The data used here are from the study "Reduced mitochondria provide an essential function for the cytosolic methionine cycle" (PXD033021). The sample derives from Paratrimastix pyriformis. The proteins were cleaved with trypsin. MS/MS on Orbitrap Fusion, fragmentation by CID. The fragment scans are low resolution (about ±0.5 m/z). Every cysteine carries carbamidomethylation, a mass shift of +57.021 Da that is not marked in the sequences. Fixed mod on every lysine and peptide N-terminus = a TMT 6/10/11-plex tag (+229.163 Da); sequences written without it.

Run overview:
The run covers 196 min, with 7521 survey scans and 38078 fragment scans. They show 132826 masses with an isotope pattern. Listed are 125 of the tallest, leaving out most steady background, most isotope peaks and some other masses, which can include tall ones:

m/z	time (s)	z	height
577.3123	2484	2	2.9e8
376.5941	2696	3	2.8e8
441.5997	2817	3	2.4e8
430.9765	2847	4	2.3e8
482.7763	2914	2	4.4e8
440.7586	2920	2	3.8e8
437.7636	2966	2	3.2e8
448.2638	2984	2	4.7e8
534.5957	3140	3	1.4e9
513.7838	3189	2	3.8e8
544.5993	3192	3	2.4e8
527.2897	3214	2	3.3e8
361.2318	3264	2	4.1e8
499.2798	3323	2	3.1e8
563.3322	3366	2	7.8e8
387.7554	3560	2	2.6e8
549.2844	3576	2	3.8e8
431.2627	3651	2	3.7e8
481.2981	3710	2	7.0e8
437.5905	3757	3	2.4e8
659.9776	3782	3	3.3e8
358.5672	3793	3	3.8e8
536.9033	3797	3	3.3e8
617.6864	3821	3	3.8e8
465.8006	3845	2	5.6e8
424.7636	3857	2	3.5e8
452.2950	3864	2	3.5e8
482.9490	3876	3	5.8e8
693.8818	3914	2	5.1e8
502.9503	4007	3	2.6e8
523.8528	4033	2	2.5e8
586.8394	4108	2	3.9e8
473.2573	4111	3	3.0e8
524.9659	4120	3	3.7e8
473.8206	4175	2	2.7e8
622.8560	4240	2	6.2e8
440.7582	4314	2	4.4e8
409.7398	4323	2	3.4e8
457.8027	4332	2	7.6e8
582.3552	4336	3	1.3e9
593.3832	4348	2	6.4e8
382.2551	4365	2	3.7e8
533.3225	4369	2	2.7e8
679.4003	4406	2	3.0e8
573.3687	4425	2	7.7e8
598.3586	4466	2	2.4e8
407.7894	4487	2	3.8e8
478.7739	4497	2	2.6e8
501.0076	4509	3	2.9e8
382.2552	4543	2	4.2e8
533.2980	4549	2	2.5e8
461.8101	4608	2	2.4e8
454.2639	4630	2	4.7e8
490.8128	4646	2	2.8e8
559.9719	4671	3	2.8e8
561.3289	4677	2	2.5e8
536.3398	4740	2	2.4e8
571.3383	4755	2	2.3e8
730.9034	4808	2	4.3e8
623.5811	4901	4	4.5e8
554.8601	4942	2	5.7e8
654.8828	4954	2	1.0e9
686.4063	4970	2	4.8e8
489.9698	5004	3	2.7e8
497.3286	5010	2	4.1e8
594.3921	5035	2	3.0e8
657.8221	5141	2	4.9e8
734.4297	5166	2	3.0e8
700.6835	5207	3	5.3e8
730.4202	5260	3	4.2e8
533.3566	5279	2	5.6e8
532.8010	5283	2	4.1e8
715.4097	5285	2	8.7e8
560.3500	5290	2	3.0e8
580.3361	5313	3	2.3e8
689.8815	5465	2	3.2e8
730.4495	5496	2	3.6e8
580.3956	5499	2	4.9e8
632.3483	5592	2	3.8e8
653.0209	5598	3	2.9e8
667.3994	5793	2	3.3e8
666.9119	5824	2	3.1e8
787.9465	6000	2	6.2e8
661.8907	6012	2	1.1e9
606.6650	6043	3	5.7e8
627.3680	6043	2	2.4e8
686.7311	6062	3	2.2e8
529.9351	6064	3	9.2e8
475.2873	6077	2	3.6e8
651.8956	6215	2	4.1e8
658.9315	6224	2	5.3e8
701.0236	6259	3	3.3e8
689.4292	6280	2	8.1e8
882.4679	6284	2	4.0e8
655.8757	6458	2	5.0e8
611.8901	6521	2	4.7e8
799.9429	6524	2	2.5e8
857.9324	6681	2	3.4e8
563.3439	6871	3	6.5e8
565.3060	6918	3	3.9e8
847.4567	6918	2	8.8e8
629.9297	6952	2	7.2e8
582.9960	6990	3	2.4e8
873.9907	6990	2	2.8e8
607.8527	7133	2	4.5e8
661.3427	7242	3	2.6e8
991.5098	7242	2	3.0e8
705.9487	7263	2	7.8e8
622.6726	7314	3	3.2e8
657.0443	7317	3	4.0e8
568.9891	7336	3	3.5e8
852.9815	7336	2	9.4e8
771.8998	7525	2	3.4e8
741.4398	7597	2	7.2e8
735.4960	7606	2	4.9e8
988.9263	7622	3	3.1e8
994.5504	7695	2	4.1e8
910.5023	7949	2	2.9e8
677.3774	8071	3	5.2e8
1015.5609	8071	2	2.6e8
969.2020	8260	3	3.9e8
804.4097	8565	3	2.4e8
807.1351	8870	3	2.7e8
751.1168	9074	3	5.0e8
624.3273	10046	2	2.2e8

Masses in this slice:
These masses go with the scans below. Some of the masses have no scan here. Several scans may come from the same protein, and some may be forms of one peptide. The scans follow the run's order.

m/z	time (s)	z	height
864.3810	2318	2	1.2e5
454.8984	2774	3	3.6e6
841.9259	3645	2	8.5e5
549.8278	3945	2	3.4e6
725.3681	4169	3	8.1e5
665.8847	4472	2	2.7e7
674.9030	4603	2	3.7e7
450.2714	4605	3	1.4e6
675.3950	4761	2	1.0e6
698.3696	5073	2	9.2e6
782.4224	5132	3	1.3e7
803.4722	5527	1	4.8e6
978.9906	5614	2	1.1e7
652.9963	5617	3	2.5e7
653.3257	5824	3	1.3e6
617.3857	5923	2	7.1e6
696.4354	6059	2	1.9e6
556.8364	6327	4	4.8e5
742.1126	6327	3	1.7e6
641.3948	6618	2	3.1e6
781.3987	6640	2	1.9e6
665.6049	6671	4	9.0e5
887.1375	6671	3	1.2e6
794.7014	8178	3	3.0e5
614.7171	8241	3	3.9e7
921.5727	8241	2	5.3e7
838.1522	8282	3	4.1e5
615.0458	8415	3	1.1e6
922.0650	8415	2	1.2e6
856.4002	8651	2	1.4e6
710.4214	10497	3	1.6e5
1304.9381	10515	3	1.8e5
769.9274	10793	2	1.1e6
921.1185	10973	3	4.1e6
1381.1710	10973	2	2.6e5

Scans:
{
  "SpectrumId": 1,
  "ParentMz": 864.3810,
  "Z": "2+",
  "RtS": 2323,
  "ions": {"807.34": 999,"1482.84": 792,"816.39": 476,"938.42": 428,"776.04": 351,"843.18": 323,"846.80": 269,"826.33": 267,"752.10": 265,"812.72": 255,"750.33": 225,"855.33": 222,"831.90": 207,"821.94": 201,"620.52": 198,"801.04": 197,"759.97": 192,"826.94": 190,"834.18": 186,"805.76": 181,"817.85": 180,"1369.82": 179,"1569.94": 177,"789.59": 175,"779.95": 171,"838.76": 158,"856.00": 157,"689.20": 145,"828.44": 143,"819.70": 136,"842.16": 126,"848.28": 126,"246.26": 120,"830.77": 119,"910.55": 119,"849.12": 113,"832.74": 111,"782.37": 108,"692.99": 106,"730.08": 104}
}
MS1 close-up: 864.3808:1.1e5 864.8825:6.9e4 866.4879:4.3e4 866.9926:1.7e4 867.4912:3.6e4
Interpreted peaks: 1482.84 = b12+; 938.42 = b6+; 855.33 = parent-H2O++; 620.52 = b3+; 1369.82 = y13+; 246.26 = y2+; 910.55 = a6+
Proposed sequence: ECTSCAPGSTSDAR, probability 90%
From: Tyrosine-protein kinase ephrin type A/B receptor-like domain-containing protein (PAPYR_9909, A0ABQ8UAX9)

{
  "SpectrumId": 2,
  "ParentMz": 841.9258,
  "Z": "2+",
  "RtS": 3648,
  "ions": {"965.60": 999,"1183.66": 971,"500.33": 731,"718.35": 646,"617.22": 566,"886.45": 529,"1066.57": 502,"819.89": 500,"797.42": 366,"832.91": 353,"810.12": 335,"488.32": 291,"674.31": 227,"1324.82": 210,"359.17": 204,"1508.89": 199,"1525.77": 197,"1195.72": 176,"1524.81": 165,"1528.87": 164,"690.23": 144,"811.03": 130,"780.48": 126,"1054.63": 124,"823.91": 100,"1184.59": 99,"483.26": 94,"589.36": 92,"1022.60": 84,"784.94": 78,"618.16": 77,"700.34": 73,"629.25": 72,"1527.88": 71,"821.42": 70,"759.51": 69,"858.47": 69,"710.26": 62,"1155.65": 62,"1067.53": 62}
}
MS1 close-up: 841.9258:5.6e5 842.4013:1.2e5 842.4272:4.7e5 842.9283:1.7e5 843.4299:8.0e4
Interpreted peaks: 965.60 = y9+; 1183.66 = b9+; 500.33 = y4+; 718.35 = b4+; 617.22 = b3+; 886.45 = b6+; 1066.57 = y10+; 797.42 = y7+; 832.91 = parent-H2O++; 488.32 = b2+; 1324.82 = y12+; 359.17 = b1+; 1508.89 = b12+; 1195.72 = y11+; 780.48 = y7-NH3+; 1054.63 = b8+; 1184.59 = b9+ M+1; 483.26 = y9++ or y4-NH3+; 589.36 = a3+; 618.16 = b3+ M+1; 629.25 = y5+; 858.47 = a6+; 1155.65 = a9+; 1067.53 = y10+ M+1
Proposed sequence: EEETPAPAEPVER, probability 99%
From: Calnexin (PAPYR_413, A0ABQ8UVM9)

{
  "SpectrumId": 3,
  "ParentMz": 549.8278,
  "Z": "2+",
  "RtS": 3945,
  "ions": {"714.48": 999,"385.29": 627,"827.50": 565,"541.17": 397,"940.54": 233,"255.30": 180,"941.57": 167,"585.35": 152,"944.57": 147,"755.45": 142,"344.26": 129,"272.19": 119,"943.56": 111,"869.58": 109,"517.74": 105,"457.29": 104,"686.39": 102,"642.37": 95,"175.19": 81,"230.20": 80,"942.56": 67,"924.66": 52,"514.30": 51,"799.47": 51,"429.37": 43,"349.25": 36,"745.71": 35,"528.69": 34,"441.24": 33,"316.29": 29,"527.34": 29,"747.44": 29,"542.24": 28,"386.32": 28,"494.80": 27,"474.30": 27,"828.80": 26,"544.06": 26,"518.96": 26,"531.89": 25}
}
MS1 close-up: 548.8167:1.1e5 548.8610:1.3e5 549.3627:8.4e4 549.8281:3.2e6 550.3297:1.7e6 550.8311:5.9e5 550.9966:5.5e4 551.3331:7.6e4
Interpreted peaks: 714.48 = b4+; 385.29 = y3+; 827.50 = b5+; 541.17 = parent-H2O++; 585.35 = b3+; 755.45 = y6+; 344.26 = b1+; 272.19 = y2+; 457.29 = b2+; 686.39 = a4+; 642.37 = y5+; 175.19 = y1+; 924.66 = b6+; 514.30 = y4+; 799.47 = a5+; 429.37 = a2+; 316.29 = a1+; 386.32 = y3+ M+1
Proposed sequence: NLQEIPR, probability 99%
From: Calnexin (PAPYR_413, A0ABQ8UVM9)

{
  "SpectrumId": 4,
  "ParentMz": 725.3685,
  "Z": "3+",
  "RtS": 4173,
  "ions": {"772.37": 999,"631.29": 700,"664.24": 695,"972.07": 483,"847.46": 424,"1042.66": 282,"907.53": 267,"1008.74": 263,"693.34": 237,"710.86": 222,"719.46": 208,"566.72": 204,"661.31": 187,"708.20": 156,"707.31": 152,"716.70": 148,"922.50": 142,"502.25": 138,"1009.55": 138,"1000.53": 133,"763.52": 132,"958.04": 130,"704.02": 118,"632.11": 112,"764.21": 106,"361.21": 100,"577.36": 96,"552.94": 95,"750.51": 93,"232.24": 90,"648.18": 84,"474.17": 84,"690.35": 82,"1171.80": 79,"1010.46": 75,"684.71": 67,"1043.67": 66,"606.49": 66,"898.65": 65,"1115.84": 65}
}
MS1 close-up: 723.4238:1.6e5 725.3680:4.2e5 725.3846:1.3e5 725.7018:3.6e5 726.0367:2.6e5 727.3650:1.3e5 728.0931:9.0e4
Interpreted peaks: 772.37 = y14++; 631.29 = b5+; 664.24 = y12++; 972.07 = b17++; 847.46 = b7+; 1042.66 = y10+; 907.53 = b16++; 566.72 = b9++ or y16-H2O+++; 922.50 = y18++; 502.25 = b8++; 1000.53 = b18++; 632.11 = b5+ M+1; 764.21 = b13++; 361.21 = y3+; 577.36 = y5+; 232.24 = y2+; 648.18 = y6+; 1171.80 = y11+; 1043.67 = y10+ M+1; 606.49 = b10-H2O++; 898.65 = b16-H2O++
Proposed sequence: TGAGDTDREPLLAASEEGR, probability 99%
From: Protein kinase domain-containing protein (PAPYR_7219, A0ABQ8UDG5)

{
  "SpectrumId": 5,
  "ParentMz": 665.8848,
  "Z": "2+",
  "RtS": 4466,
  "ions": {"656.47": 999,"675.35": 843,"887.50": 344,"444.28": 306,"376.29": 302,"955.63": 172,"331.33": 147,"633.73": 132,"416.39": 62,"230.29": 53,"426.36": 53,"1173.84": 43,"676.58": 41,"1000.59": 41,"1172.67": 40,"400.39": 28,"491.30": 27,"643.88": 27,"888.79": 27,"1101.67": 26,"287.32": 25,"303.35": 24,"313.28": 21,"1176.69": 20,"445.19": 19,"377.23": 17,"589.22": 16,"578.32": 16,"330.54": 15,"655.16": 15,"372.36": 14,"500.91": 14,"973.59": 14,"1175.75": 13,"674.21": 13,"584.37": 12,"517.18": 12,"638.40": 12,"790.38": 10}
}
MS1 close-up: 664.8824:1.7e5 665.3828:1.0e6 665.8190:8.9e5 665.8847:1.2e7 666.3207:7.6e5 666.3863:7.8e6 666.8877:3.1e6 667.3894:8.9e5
Interpreted peaks: 656.47 = b4+; 675.35 = y4+; 887.50 = y6+; 444.28 = b2+; 376.29 = y1+; 955.63 = b7+; 331.33 = b1+; 416.39 = a2+; 426.36 = b2-H2O+; 1000.59 = y7+; 491.30 = y2+; 303.35 = a1+; 445.19 = b2+ M+1; 377.23 = y1+ M+1; 578.32 = y3+; 638.40 = b4-H2O+
Proposed sequence: TIPDPSDK, probability 99%
From: Calnexin (PAPYR_413, A0ABQ8UVM9)

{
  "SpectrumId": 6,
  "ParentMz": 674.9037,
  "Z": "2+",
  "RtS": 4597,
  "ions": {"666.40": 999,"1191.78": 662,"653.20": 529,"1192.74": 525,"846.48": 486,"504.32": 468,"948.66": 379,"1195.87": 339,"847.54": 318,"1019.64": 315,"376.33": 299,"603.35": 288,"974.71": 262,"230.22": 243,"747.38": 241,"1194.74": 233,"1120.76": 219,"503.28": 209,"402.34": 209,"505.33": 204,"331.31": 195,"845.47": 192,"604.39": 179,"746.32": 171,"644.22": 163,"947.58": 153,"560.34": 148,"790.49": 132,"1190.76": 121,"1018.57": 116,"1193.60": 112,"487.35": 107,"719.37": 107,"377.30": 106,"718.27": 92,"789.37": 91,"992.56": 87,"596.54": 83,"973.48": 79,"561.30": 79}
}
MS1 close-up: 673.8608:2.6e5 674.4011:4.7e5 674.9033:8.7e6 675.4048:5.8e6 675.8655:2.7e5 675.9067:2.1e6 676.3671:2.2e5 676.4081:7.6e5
Interpreted peaks: 846.48 = y5+; 504.32 = y2+; 847.54 = y5+ M+1; 376.33 = y1+; 603.35 = y3+; 503.28 = b3+; 402.34 = b2+; 505.33 = y2+ M+1; 331.31 = b1+; 845.47 = b6+; 746.32 = b5+; 947.58 = y6+; 560.34 = b4+; 1018.57 = y7+; 487.35 = y2-NH3+; 377.30 = y1+ M+1; 789.37 = y4+; 973.48 = b7+
Proposed sequence: TATGWVQK, probability 99%
From: Calnexin (PAPYR_413, A0ABQ8UVM9)

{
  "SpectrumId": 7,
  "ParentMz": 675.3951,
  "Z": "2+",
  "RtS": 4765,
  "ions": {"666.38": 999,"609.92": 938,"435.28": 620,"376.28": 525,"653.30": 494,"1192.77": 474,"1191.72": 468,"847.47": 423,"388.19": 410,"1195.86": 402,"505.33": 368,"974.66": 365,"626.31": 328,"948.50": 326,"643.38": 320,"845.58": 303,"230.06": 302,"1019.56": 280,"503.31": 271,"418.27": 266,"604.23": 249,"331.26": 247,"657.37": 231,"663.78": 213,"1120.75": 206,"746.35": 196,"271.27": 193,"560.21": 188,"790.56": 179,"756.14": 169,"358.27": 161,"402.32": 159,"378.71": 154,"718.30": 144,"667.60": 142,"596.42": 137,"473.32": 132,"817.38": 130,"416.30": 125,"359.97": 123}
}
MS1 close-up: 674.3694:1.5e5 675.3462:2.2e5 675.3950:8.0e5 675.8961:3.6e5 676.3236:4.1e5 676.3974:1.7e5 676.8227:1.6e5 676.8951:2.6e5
Relative to scan 6, this peptide measures about 0.98 Da heavier. Recurring here: scan 6's b1+, b2+, b3+, b4+, b5+, b6+ and y1+.
Interpreted peaks: 666.38 = parent-H2O++; 376.28 = y1+; 847.47 = y5+; 505.33 = y2+; 974.66 = b7+; 948.50 = y6+; 845.58 = b6+; 1019.56 = y7+; 503.31 = b3+; 331.26 = b1+; 746.35 = b5+; 560.21 = b4+; 790.56 = y4+; 358.27 = y1-H2O+; 402.32 = b2+
Proposed sequence: TATGWVQ[+0.9840]K, probability 99%
From: Calnexin (PAPYR_413, A0ABQ8UVM9)

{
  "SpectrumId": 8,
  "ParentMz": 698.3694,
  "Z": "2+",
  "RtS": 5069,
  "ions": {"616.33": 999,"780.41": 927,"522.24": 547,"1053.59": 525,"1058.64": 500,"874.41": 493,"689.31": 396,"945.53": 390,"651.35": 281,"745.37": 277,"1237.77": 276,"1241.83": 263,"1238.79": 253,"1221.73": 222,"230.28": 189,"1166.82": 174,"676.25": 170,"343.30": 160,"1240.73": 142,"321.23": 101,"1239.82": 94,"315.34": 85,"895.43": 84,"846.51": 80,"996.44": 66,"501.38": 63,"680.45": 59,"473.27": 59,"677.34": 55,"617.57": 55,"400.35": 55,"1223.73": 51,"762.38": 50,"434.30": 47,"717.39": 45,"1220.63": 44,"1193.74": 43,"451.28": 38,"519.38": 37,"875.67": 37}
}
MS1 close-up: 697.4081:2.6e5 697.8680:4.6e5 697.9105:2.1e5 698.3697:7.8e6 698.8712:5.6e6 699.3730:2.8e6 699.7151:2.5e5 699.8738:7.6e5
Interpreted peaks: 616.33 = b4+; 780.41 = y6+; 522.24 = y4+; 1053.59 = y9+; 1058.64 = b8+; 874.41 = b6+; 689.31 = parent-H2O++; 945.53 = b7+; 651.35 = y5+; 745.37 = b5+; 1221.73 = b9+; 343.30 = b1+; 321.23 = y2-NH3+; 315.34 = a1+; 895.43 = y7+; 846.51 = a6+; 996.44 = y8+; 501.38 = b3+; 473.27 = a3+; 400.35 = b2+; 762.38 = y6-H2O+; 434.30 = y3-NH3+; 717.39 = a5+; 1193.74 = a9+; 451.28 = y3+
Proposed sequence: LGTDEEALYR, probability 99%
From: Calnexin (PAPYR_413, A0ABQ8UVM9)

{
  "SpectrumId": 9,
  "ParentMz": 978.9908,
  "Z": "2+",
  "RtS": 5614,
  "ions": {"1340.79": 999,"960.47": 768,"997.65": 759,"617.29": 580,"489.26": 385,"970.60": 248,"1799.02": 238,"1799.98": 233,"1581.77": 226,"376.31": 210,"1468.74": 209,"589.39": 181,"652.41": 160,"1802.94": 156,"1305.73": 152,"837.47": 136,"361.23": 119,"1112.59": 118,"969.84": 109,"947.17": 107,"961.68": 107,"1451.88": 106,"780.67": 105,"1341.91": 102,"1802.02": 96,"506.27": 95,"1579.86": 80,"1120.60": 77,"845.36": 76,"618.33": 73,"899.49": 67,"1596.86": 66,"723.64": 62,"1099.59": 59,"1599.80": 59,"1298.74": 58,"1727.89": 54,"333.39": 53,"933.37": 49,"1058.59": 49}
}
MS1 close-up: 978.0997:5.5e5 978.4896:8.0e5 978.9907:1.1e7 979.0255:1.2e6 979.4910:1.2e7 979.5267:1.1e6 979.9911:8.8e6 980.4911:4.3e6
Interpreted peaks: 1340.79 = y10+; 960.47 = b6+; 997.65 = y7+; 617.29 = b3+; 489.26 = b2+ or y2+; 1581.77 = b12+; 376.31 = y1+; 1468.74 = y11+ or b11+; 589.39 = a3+; 652.41 = y3+; 1305.73 = b10+; 837.47 = y6+; 361.23 = b1+; 1112.59 = y8+; 969.84 = parent-H2O++; 780.67 = y5+; 1341.91 = y10+ M+1; 1579.86 = y12-NH3+; 1120.60 = b7+; 845.36 = b5+; 618.33 = b3+ M+1; 1596.86 = y12+; 723.64 = y4+; 333.39 = a1+
Proposed sequence: MQQPMDCGGAYLK, probability 99%
From: Calnexin (PAPYR_413, A0ABQ8UVM9)

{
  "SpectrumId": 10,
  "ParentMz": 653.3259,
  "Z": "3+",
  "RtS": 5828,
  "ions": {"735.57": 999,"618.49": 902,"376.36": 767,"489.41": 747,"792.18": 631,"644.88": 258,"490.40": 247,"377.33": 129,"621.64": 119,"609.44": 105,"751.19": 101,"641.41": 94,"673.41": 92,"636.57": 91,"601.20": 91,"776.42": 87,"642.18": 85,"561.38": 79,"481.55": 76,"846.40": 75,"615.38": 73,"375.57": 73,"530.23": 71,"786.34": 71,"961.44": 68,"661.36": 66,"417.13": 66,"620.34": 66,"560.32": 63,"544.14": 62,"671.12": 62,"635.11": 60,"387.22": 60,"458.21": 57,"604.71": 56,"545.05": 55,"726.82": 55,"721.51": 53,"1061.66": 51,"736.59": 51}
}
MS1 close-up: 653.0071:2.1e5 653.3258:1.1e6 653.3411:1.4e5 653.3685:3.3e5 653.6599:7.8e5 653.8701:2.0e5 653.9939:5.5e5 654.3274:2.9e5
Interpreted peaks: 735.57 = b11++; 618.49 = b9++ or b3+; 376.36 = y1+; 489.41 = y2+; 792.18 = b12++; 644.88 = b10-H2O++; 377.33 = y1+ M+1; 609.44 = b9-H2O++; 601.20 = b3-NH3+; 561.38 = b7++; 481.55 = b6++; 846.40 = b5+; 961.44 = b6+; 671.12 = y10++
Proposed sequence: MQ[+0.9840]QPMDCGGAYLK, probability 40%
From: Calnexin (PAPYR_413, A0ABQ8UVM9), if the peptide is right

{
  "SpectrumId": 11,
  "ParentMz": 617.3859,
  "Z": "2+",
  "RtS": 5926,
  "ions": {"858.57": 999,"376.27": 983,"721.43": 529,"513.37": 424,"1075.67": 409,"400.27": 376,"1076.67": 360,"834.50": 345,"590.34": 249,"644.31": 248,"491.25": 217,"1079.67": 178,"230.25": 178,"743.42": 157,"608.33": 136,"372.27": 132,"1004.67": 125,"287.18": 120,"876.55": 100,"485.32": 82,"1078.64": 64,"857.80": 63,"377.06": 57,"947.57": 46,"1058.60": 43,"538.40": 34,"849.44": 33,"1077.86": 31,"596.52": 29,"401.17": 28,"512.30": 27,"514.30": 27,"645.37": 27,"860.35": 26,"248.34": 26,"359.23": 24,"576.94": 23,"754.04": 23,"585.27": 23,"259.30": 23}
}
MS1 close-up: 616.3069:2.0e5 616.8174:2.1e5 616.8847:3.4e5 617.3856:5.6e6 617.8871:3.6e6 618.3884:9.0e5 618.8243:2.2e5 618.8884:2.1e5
Interpreted peaks: 858.57 = b6+; 376.27 = y1+; 721.43 = y4+; 513.37 = b3+; 400.27 = b2+; 834.50 = y5+; 590.34 = y3+; 644.31 = b4+; 491.25 = y2+; 743.42 = b5+; 608.33 = parent-H2O++; 372.27 = a2+; 287.18 = b1+; 485.32 = a3+; 947.57 = y6+; 401.17 = b2+ M+1; 514.30 = b3+ M+1; 645.37 = b4+ M+1; 359.23 = y1-NH3+; 259.30 = a1+
Proposed sequence: GLIMVDK, probability 99%
From: Calnexin (PAPYR_413, A0ABQ8UVM9)

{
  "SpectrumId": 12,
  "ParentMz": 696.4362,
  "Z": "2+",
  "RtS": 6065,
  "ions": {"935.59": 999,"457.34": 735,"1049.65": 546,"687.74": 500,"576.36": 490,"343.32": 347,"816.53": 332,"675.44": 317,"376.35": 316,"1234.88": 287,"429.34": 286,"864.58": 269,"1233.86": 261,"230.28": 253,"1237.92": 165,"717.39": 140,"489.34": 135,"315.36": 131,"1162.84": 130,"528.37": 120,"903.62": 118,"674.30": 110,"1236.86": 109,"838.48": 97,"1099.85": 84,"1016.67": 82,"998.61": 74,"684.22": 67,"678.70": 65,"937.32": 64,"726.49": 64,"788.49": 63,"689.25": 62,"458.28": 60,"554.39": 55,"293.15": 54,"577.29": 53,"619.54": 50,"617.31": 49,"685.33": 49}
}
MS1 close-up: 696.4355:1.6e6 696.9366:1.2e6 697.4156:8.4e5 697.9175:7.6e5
Interpreted peaks: 935.59 = y6+; 457.34 = b2+; 1049.65 = y7+; 687.74 = parent-H2O++; 576.36 = y3+; 343.32 = b1+; 816.53 = b5+; 675.44 = y4+; 376.35 = y1+; 429.34 = a2+; 717.39 = b4+; 489.34 = y2+; 315.36 = a1+; 903.62 = b6+; 838.48 = y5+; 1016.67 = b7+; 998.61 = b7-H2O+; 788.49 = a5+; 458.28 = b2+ M+1; 554.39 = b3+; 577.29 = y3+ M+1
Proposed sequence: LNPYVSIK, probability 99%
From: Uncharacterized protein (PAPYR_1509, A0ABQ8UYK7)

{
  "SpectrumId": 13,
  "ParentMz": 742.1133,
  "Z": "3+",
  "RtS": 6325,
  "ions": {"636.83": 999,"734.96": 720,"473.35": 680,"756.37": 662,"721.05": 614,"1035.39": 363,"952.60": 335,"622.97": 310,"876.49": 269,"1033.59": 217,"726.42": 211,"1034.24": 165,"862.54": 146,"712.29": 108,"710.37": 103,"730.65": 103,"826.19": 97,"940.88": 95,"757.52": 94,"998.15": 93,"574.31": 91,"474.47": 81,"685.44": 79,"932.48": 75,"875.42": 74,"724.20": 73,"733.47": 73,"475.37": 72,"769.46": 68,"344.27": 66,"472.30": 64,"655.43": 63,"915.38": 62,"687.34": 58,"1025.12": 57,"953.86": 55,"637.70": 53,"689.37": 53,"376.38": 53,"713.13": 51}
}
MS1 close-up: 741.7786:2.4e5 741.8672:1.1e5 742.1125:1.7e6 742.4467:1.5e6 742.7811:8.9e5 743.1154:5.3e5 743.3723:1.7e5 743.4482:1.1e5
Interpreted peaks: 636.83 = b7++; 734.96 = b9++; 473.35 = y2+; 756.37 = y4+; 952.60 = y6+; 876.49 = b11++; 726.42 = b9-NH3++ or b9-H2O++; 712.29 = y8++; 826.19 = y10++; 940.88 = y12++; 757.52 = y4+ M+1; 574.31 = b3+; 474.47 = y2+ M+1; 685.44 = b8++; 875.42 = y11++; 769.46 = y9++; 344.27 = b1+; 655.43 = y7++; 915.38 = b6+; 687.34 = b4+; 376.38 = y1+
Proposed sequence: NMVLNNKPVPWPK, probability 99%
From: Calnexin (PAPYR_413, A0ABQ8UVM9)

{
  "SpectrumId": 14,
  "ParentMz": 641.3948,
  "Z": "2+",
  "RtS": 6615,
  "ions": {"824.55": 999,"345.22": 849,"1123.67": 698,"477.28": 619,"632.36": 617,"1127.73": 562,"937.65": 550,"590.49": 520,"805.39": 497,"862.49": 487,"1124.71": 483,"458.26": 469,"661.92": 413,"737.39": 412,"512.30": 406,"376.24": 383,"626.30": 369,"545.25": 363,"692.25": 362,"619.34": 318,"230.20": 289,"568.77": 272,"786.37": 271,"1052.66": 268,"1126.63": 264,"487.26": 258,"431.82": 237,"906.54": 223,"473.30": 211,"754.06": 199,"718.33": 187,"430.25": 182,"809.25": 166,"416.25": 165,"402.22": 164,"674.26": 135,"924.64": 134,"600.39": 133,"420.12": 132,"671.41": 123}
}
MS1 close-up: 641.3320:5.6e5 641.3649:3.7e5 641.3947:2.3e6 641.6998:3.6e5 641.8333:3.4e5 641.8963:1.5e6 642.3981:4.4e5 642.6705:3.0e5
Interpreted peaks: 824.55 = y5+; 345.22 = b1+; 477.28 = y2+; 632.36 = parent-H2O++; 937.65 = y6+; 590.49 = y3+; 805.39 = b5+; 458.26 = b2+; 737.39 = y4+; 376.24 = y1+; 545.25 = b3+; 692.25 = b4+; 906.54 = b6+; 430.25 = a2+; 674.26 = b4-H2O+
Proposed sequence: DISFLTK, probability 99%
From: Calnexin (PAPYR_413, A0ABQ8UVM9)

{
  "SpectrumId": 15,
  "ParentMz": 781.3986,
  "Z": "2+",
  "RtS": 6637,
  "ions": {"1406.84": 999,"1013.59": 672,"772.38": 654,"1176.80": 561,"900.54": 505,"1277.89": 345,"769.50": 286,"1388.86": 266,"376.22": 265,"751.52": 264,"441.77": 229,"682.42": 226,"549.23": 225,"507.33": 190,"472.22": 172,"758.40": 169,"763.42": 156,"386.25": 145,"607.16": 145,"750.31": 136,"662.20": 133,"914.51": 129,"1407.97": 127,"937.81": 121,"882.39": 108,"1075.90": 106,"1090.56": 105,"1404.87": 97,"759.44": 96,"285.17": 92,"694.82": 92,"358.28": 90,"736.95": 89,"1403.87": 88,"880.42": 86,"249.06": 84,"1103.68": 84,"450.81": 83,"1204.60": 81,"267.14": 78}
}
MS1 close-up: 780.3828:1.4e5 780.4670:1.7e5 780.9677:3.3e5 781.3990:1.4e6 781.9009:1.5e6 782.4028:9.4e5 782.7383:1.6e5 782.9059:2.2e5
Interpreted peaks: 1406.84 = b10+; 1013.59 = b7+; 772.38 = parent-H2O++; 1176.80 = b8+; 900.54 = b6+; 1277.89 = b9+; 769.50 = b5+; 1388.86 = b10-H2O+; 751.52 = b5-H2O+; 682.42 = b4+; 549.23 = y4+; 472.22 = b2+; 386.25 = y3+; 662.20 = y5+; 1407.97 = b10+ M+1; 882.39 = b6-H2O+; 1090.56 = y9+; 285.17 = y2+; 358.28 = b1+; 880.42 = y7+; 1204.60 = y10+; 267.14 = y2-H2O+
Proposed sequence: QNPISMLYTEH, probability 99%
From: Calnexin (PAPYR_413, A0ABQ8UVM9)

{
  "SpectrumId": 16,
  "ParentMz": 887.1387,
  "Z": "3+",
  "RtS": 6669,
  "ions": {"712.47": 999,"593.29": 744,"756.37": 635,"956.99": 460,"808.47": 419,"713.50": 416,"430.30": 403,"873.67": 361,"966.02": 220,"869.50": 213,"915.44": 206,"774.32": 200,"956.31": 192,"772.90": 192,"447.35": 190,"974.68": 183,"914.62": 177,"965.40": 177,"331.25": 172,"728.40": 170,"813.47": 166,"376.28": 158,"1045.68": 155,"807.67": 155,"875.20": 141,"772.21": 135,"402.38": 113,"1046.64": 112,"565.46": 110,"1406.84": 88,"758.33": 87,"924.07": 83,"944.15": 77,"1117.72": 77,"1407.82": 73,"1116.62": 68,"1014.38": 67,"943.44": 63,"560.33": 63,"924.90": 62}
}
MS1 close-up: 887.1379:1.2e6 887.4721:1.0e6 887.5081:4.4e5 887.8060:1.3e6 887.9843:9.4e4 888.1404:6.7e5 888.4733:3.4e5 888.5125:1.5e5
Interpreted peaks: 712.47 = y5+; 713.50 = y5+ M+1; 430.30 = y2-NH3+; 873.67 = b13++; 915.44 = b14-NH3++ or b14-H2O++; 447.35 = y2+; 974.68 = b15++; 914.62 = y7+; 965.40 = b15-H2O++; 813.47 = y6+; 376.28 = y1+; 1045.68 = y8+; 772.21 = b11++; 1046.64 = y8+ M+1; 1406.84 = b10+; 924.07 = b14++; 1407.82 = b10+ M+1; 1116.62 = y9+
Proposed sequence: QNPISMLYTEHAMTTPPAAK, probability 90%
From: Calnexin (PAPYR_413, A0ABQ8UVM9)

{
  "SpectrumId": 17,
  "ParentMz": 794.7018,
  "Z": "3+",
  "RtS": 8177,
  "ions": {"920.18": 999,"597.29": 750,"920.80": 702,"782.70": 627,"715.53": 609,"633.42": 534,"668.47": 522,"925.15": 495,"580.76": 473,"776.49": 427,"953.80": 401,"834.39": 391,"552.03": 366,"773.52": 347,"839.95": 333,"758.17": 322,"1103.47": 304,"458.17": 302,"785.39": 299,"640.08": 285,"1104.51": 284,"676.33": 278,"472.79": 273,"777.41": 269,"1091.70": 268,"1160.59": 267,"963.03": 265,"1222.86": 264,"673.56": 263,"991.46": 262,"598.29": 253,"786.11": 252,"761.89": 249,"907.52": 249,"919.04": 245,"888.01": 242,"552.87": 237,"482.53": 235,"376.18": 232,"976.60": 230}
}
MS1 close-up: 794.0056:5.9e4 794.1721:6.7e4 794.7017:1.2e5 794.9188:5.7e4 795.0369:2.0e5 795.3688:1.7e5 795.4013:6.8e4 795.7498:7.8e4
Interpreted peaks: 715.53 = y5+; 580.76 = y10++; 834.39 = b15++; 1103.47 = y9+; 458.17 = y3+; 785.39 = y6-NH3+; 1091.70 = b9+; 1160.59 = y10+; 963.03 = b17++; 1222.86 = b10+; 673.56 = b5+
Proposed sequence: DSLGAMSAEMGPFGSPCPWR, probability 90%
From: Uncharacterized protein (PAPYR_1509, A0ABQ8UYK7)

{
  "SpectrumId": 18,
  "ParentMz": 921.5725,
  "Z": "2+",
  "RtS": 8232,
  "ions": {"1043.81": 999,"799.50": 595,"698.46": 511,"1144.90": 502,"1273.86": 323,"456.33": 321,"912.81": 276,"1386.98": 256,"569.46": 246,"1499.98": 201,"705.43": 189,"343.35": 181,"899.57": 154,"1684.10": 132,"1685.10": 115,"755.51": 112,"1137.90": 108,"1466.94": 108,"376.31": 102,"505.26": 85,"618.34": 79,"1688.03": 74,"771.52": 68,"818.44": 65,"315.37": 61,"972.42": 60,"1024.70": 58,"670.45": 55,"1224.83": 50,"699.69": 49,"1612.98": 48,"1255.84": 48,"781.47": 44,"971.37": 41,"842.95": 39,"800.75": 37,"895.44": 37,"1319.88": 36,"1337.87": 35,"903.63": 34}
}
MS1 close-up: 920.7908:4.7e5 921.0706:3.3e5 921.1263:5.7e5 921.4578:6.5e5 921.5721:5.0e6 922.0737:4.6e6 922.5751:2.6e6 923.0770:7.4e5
Interpreted peaks: 1043.81 = y7+; 799.50 = b5+; 698.46 = b4+; 1144.90 = y8+; 1273.86 = y9+; 456.33 = b2+; 912.81 = parent-H2O++; 1386.98 = y10+; 569.46 = b3+; 1499.98 = y11+; 705.43 = y4+; 343.35 = b1+; 1137.90 = b8+; 1466.94 = b11+; 376.31 = y1+; 505.26 = y2+; 618.34 = y3+; 771.52 = a5+; 818.44 = y5+; 315.37 = a1+; 1024.70 = b7+; 670.45 = a4+; 1224.83 = b9+; 1255.84 = y9-H2O+; 781.47 = b5-H2O+; 1319.88 = b10-H2O+; 1337.87 = b10+
Proposed sequence: LLLETPQLSLEK, probability 99%
From: Calnexin (PAPYR_413, A0ABQ8UVM9)

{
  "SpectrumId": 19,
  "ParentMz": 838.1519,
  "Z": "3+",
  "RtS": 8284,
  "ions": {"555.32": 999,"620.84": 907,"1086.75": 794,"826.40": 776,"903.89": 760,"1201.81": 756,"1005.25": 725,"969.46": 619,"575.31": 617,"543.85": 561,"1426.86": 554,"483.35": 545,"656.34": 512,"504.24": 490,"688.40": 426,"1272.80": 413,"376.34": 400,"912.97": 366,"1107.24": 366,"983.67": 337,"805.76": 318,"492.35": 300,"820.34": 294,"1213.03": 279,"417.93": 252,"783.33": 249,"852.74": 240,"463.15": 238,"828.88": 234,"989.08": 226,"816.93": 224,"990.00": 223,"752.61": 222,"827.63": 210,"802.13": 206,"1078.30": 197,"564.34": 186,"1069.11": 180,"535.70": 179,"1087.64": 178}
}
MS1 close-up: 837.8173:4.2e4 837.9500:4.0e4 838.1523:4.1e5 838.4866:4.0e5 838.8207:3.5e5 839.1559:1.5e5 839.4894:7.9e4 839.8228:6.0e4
Interpreted peaks: 555.32 = b11-H2O++; 620.84 = b12++; 1086.75 = y8+; 1201.81 = y9+; 1005.25 = b20++; 969.46 = b19++; 575.31 = y3+; 543.85 = y8++; 1426.86 = b14+; 656.34 = b13++; 504.24 = y2+; 688.40 = y4+; 1272.80 = y10+; 376.34 = y1+; 912.97 = b18++; 983.67 = b9+; 492.35 = b9++; 564.34 = b11++; 1069.11 = b21++; 1087.64 = y8+ M+1
Proposed sequence: AAAPAATSISGLADPTSLLAQK, probability 90%
From: RRM domain-containing protein (PAPYR_10497, A0ABQ8U5T6)

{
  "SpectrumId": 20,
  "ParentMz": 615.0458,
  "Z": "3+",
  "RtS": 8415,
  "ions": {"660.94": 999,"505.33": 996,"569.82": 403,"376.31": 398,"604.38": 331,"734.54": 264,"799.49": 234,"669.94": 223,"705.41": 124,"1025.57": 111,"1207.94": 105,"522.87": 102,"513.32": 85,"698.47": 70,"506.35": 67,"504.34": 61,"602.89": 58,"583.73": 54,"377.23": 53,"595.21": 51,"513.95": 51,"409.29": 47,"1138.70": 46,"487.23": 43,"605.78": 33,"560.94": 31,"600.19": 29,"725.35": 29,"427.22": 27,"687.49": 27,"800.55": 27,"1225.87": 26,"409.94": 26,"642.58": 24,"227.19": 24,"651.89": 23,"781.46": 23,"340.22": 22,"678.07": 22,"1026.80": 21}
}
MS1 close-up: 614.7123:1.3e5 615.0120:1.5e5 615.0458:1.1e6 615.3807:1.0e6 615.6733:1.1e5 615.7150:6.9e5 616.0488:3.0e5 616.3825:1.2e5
Relative to scan 18, the neutral mass is about 0.99 Da heavier. Shared peaks include scan 18's b4+, b5+, y1+, y2+ and y4+.
Interpreted peaks: 660.94 = b10-H2O++; 505.33 = y2+; 569.82 = b8++; 376.31 = y1+; 604.38 = b9-H2O++; 734.54 = b11++; 799.49 = b5+; 669.94 = b10++; 705.41 = y4+; 1025.57 = b7+; 522.87 = y7++; 513.32 = b7++; 698.47 = b4+; 506.35 = y2+ M+1; 504.34 = b7-H2O++; 377.23 = y1+ M+1; 1138.70 = b8+; 487.23 = y2-H2O+; 560.94 = b8-H2O++; 687.49 = y4-H2O+; 1225.87 = b9+; 409.94 = y5++; 781.46 = b5-H2O+
Proposed sequence: LLLETPQ[+0.9840]LSLEK, probability 98%
From: Calnexin (PAPYR_413, A0ABQ8UVM9)

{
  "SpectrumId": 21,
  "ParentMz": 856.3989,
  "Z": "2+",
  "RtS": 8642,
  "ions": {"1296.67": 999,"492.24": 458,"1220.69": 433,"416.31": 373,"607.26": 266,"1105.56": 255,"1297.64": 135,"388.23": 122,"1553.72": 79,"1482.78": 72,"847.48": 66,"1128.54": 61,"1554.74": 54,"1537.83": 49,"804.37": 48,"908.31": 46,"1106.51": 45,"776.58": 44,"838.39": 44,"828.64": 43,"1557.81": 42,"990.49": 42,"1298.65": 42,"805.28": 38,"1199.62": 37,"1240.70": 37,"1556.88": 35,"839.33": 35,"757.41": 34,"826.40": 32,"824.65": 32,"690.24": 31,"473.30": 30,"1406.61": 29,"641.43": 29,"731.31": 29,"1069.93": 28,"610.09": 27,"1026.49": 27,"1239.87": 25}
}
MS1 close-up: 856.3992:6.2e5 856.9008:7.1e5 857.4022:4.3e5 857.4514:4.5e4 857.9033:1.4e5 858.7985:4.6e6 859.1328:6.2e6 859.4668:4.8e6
Interpreted peaks: 1296.67 = y10+; 492.24 = y3+; 1220.69 = b8+; 416.31 = b1+; 607.26 = y4+; 1105.56 = b7+; 1297.64 = y10+ M+1; 388.23 = a1+; 847.48 = parent-H2O++; 1128.54 = y8+; 1537.83 = b10+; 804.37 = b5+; 908.31 = y6+; 1106.51 = b7+ M+1; 990.49 = b6+; 1199.62 = y9+; 1406.61 = b9+; 641.43 = b4+
Proposed sequence: WPAGYWDDWMR, probability 99%
From: Calnexin (PAPYR_413, A0ABQ8UVM9)

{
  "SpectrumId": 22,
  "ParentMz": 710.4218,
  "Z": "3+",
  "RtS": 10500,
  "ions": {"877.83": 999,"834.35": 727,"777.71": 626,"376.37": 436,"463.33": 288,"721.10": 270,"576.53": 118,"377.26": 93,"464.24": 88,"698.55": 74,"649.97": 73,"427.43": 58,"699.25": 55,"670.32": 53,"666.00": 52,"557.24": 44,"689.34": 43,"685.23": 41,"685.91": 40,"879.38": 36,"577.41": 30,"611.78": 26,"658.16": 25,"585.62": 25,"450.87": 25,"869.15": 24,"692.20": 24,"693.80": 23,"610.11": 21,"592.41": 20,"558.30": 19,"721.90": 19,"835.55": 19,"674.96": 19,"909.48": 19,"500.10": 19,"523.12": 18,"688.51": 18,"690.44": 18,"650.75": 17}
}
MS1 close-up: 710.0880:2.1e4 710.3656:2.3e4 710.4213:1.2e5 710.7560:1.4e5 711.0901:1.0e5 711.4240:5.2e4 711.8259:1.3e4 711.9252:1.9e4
Interpreted peaks: 877.83 = b15++; 834.35 = b14++; 777.71 = b13++; 376.37 = y1+; 463.33 = y2+; 721.10 = b12++; 576.53 = y3+ or b9-H2O++; 377.26 = y1+ M+1; 464.24 = y2+ M+1; 649.97 = b10++
Proposed sequence: EADLLEVIGEAAILSK, probability 90%
From: Protein kinase domain-containing protein (PAPYR_7219, A0ABQ8UDG5)

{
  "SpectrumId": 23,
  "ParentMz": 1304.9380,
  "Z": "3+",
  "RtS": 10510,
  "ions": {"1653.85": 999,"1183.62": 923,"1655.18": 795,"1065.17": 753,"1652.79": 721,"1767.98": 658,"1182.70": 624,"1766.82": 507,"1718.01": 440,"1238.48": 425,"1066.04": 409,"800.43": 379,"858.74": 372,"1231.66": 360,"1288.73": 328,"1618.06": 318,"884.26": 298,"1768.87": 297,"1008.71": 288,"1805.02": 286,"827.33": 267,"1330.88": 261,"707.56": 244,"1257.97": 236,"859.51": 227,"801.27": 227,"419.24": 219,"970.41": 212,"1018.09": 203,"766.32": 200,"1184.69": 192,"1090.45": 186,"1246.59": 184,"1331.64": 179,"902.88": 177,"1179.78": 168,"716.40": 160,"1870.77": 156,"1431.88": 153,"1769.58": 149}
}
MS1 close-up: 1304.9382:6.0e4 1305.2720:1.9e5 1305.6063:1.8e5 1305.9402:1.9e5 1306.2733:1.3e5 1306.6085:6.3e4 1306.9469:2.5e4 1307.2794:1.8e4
Interpreted peaks: nothing assigned
Proposed sequence: no confident match

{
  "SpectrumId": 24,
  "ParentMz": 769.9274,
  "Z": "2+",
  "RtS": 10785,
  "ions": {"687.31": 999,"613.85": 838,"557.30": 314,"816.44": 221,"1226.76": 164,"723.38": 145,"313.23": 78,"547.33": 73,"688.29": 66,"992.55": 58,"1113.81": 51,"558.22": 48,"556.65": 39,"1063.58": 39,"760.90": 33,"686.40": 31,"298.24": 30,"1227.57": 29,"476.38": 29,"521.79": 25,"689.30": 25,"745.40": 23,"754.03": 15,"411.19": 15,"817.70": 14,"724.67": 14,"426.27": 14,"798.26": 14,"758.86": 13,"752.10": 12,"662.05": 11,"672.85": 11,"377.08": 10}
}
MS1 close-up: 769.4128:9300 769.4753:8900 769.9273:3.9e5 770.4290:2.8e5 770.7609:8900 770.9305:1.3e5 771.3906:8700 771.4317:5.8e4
Interpreted peaks: 816.44 = b6+; 1226.76 = b10+; 723.38 = y6+; 313.23 = y2+; 547.33 = b3+; 992.55 = y9+; 1113.81 = b9+; 1063.58 = y10+; 760.90 = parent-H2O++; 1227.57 = b10+ M+1; 476.38 = b2+; 745.40 = b5+; 426.27 = y3+
Proposed sequence: FVAPTAPEALFF, probability 99%
From: Calnexin (PAPYR_413, A0ABQ8UVM9)

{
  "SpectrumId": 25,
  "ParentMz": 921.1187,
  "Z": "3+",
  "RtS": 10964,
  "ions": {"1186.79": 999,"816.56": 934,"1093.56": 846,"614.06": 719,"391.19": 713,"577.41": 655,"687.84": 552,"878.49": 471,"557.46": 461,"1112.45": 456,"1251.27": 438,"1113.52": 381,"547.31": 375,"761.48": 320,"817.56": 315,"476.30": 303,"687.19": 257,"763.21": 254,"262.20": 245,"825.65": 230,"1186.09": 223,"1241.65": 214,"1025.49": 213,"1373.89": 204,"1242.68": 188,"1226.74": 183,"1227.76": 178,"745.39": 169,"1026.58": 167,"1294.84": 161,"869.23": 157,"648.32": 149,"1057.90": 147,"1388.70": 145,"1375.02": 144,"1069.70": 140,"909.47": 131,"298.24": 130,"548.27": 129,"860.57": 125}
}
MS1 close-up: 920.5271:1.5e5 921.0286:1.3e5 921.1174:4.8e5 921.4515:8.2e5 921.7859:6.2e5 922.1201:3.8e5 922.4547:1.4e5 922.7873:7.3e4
Compared with scan 24, the neutral mass is about 1222.49 Da heavier. Recurring here: scan 24's b2+, b3+, b6+ and b10+.
Interpreted peaks: 816.56 = b6+; 614.06 = b10++; 391.19 = y3+; 577.41 = y4+; 687.84 = b11++; 878.49 = y7+; 1112.45 = y9+; 1113.52 = y9+ M+1; 547.31 = b3+; 817.56 = b6+ M+1; 476.30 = b2+; 763.21 = y6+; 262.20 = y2+; 825.65 = b13++; 1186.09 = b19++; 1241.65 = y10+; 1025.49 = y8+; 1373.89 = b11+; 1242.68 = y10+ M+1; 1226.74 = b10+; 1227.76 = b10+ M+1; 745.39 = b5+ or y6-H2O+; 1026.58 = y8+ M+1; 869.23 = b14++; 648.32 = y5+; 1057.90 = b17++; 1388.70 = y11+; 1375.02 = b11+ M+1; 548.27 = b3+ M+1
Proposed sequence: FVAPTAPEALFFESFDDAWESR, probability 99%
From: Calnexin (PAPYR_413, A0ABQ8UVM9)

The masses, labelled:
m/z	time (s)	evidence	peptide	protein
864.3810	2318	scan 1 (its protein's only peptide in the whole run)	ECTSCAPGSTSDAR	Tyrosine-protein kinase ephrin type A/B receptor-like domain-containing protein (A0ABQ8UAX9) (rests on one peptide)
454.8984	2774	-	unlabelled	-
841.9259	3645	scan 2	EEETPAPAEPVER	Calnexin (A0ABQ8UVM9)
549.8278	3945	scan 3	NLQEIPR	Calnexin (A0ABQ8UVM9)
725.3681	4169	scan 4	TGAGDTDREPLLAASEEGR	Protein kinase domain-containing protein (A0ABQ8UDG5)
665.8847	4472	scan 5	TIPDPSDK	Calnexin (A0ABQ8UVM9)
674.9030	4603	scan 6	TATGWVQK	Calnexin (A0ABQ8UVM9)
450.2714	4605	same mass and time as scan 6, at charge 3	TATGWVQK	Calnexin (A0ABQ8UVM9)
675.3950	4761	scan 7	TATGWVQ[+0.9840]K	Calnexin (A0ABQ8UVM9)
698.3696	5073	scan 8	LGTDEEALYR	Calnexin (A0ABQ8UVM9)
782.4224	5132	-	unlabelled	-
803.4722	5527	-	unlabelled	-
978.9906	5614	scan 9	MQQPMDCGGAYLK	Calnexin (A0ABQ8UVM9)
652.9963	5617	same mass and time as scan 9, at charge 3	MQQPMDCGGAYLK	Calnexin (A0ABQ8UVM9)
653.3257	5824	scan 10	MQ[+0.9840]QPMDCGGAYLK (only a guess)	Calnexin (A0ABQ8UVM9), if the peptide is right
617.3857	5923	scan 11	GLIMVDK	Calnexin (A0ABQ8UVM9)
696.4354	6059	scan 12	LNPYVSIK	Uncharacterized protein (A0ABQ8UYK7)
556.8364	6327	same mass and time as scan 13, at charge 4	NMVLNNKPVPWPK	Calnexin (A0ABQ8UVM9)
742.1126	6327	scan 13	NMVLNNKPVPWPK	Calnexin (A0ABQ8UVM9)
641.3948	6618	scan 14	DISFLTK	Calnexin (A0ABQ8UVM9)
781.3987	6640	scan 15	QNPISMLYTEH	Calnexin (A0ABQ8UVM9)
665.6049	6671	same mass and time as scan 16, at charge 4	QNPISMLYTEHAMTTPPAAK	Calnexin (A0ABQ8UVM9)
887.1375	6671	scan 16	QNPISMLYTEHAMTTPPAAK	Calnexin (A0ABQ8UVM9)
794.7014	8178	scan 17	DSLGAMSAEMGPFGSPCPWR	Uncharacterized protein (A0ABQ8UYK7)
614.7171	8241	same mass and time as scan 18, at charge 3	LLLETPQLSLEK	Calnexin (A0ABQ8UVM9)
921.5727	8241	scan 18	LLLETPQLSLEK	Calnexin (A0ABQ8UVM9)
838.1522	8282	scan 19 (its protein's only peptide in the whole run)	AAAPAATSISGLADPTSLLAQK	RRM domain-containing protein (A0ABQ8U5T6) (rests on one peptide)
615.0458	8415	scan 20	LLLETPQ[+0.9840]LSLEK	Calnexin (A0ABQ8UVM9)
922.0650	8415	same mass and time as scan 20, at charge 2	LLLETPQ[+0.9840]LSLEK	Calnexin (A0ABQ8UVM9)
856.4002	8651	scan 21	WPAGYWDDWMR	Calnexin (A0ABQ8UVM9)
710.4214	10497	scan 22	EADLLEVIGEAAILSK	Protein kinase domain-containing protein (A0ABQ8UDG5)
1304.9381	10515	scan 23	unlabelled	-
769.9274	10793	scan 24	FVAPTAPEALFF	Calnexin (A0ABQ8UVM9)
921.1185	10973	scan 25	FVAPTAPEALFFESFDDAWESR	Calnexin (A0ABQ8UVM9)
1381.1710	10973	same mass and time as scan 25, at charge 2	FVAPTAPEALFFESFDDAWESR	Calnexin (A0ABQ8UVM9)

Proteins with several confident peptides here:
- Scans 2, 3, 5, 6, 7, 8, 9, 11, 13, 14, 15, 16, 18, 20, 21, 24 and 25: 15 peptides of Calnexin (PAPYR_413, A0ABQ8UVM9). These scans cover residues 260-269, 292-302, 340-352, 354-360, 379-385, 459-480, 508-514, 543-567, 597-616, 661-668, 869-876 and 988-1000 of its 1013 residues. Scan 10 may belong here too.
- Scans 4 and 22: 2 peptides of Protein kinase domain-containing protein (PAPYR_7219, A0ABQ8UDG5). These scans cover residues 150-168 and 524-539 of its 840 residues.
- Scans 12 and 17: 2 peptides of Uncharacterized protein (PAPYR_1509, A0ABQ8UYK7). These scans cover residues 449-468 and 477-484 of its 646 residues.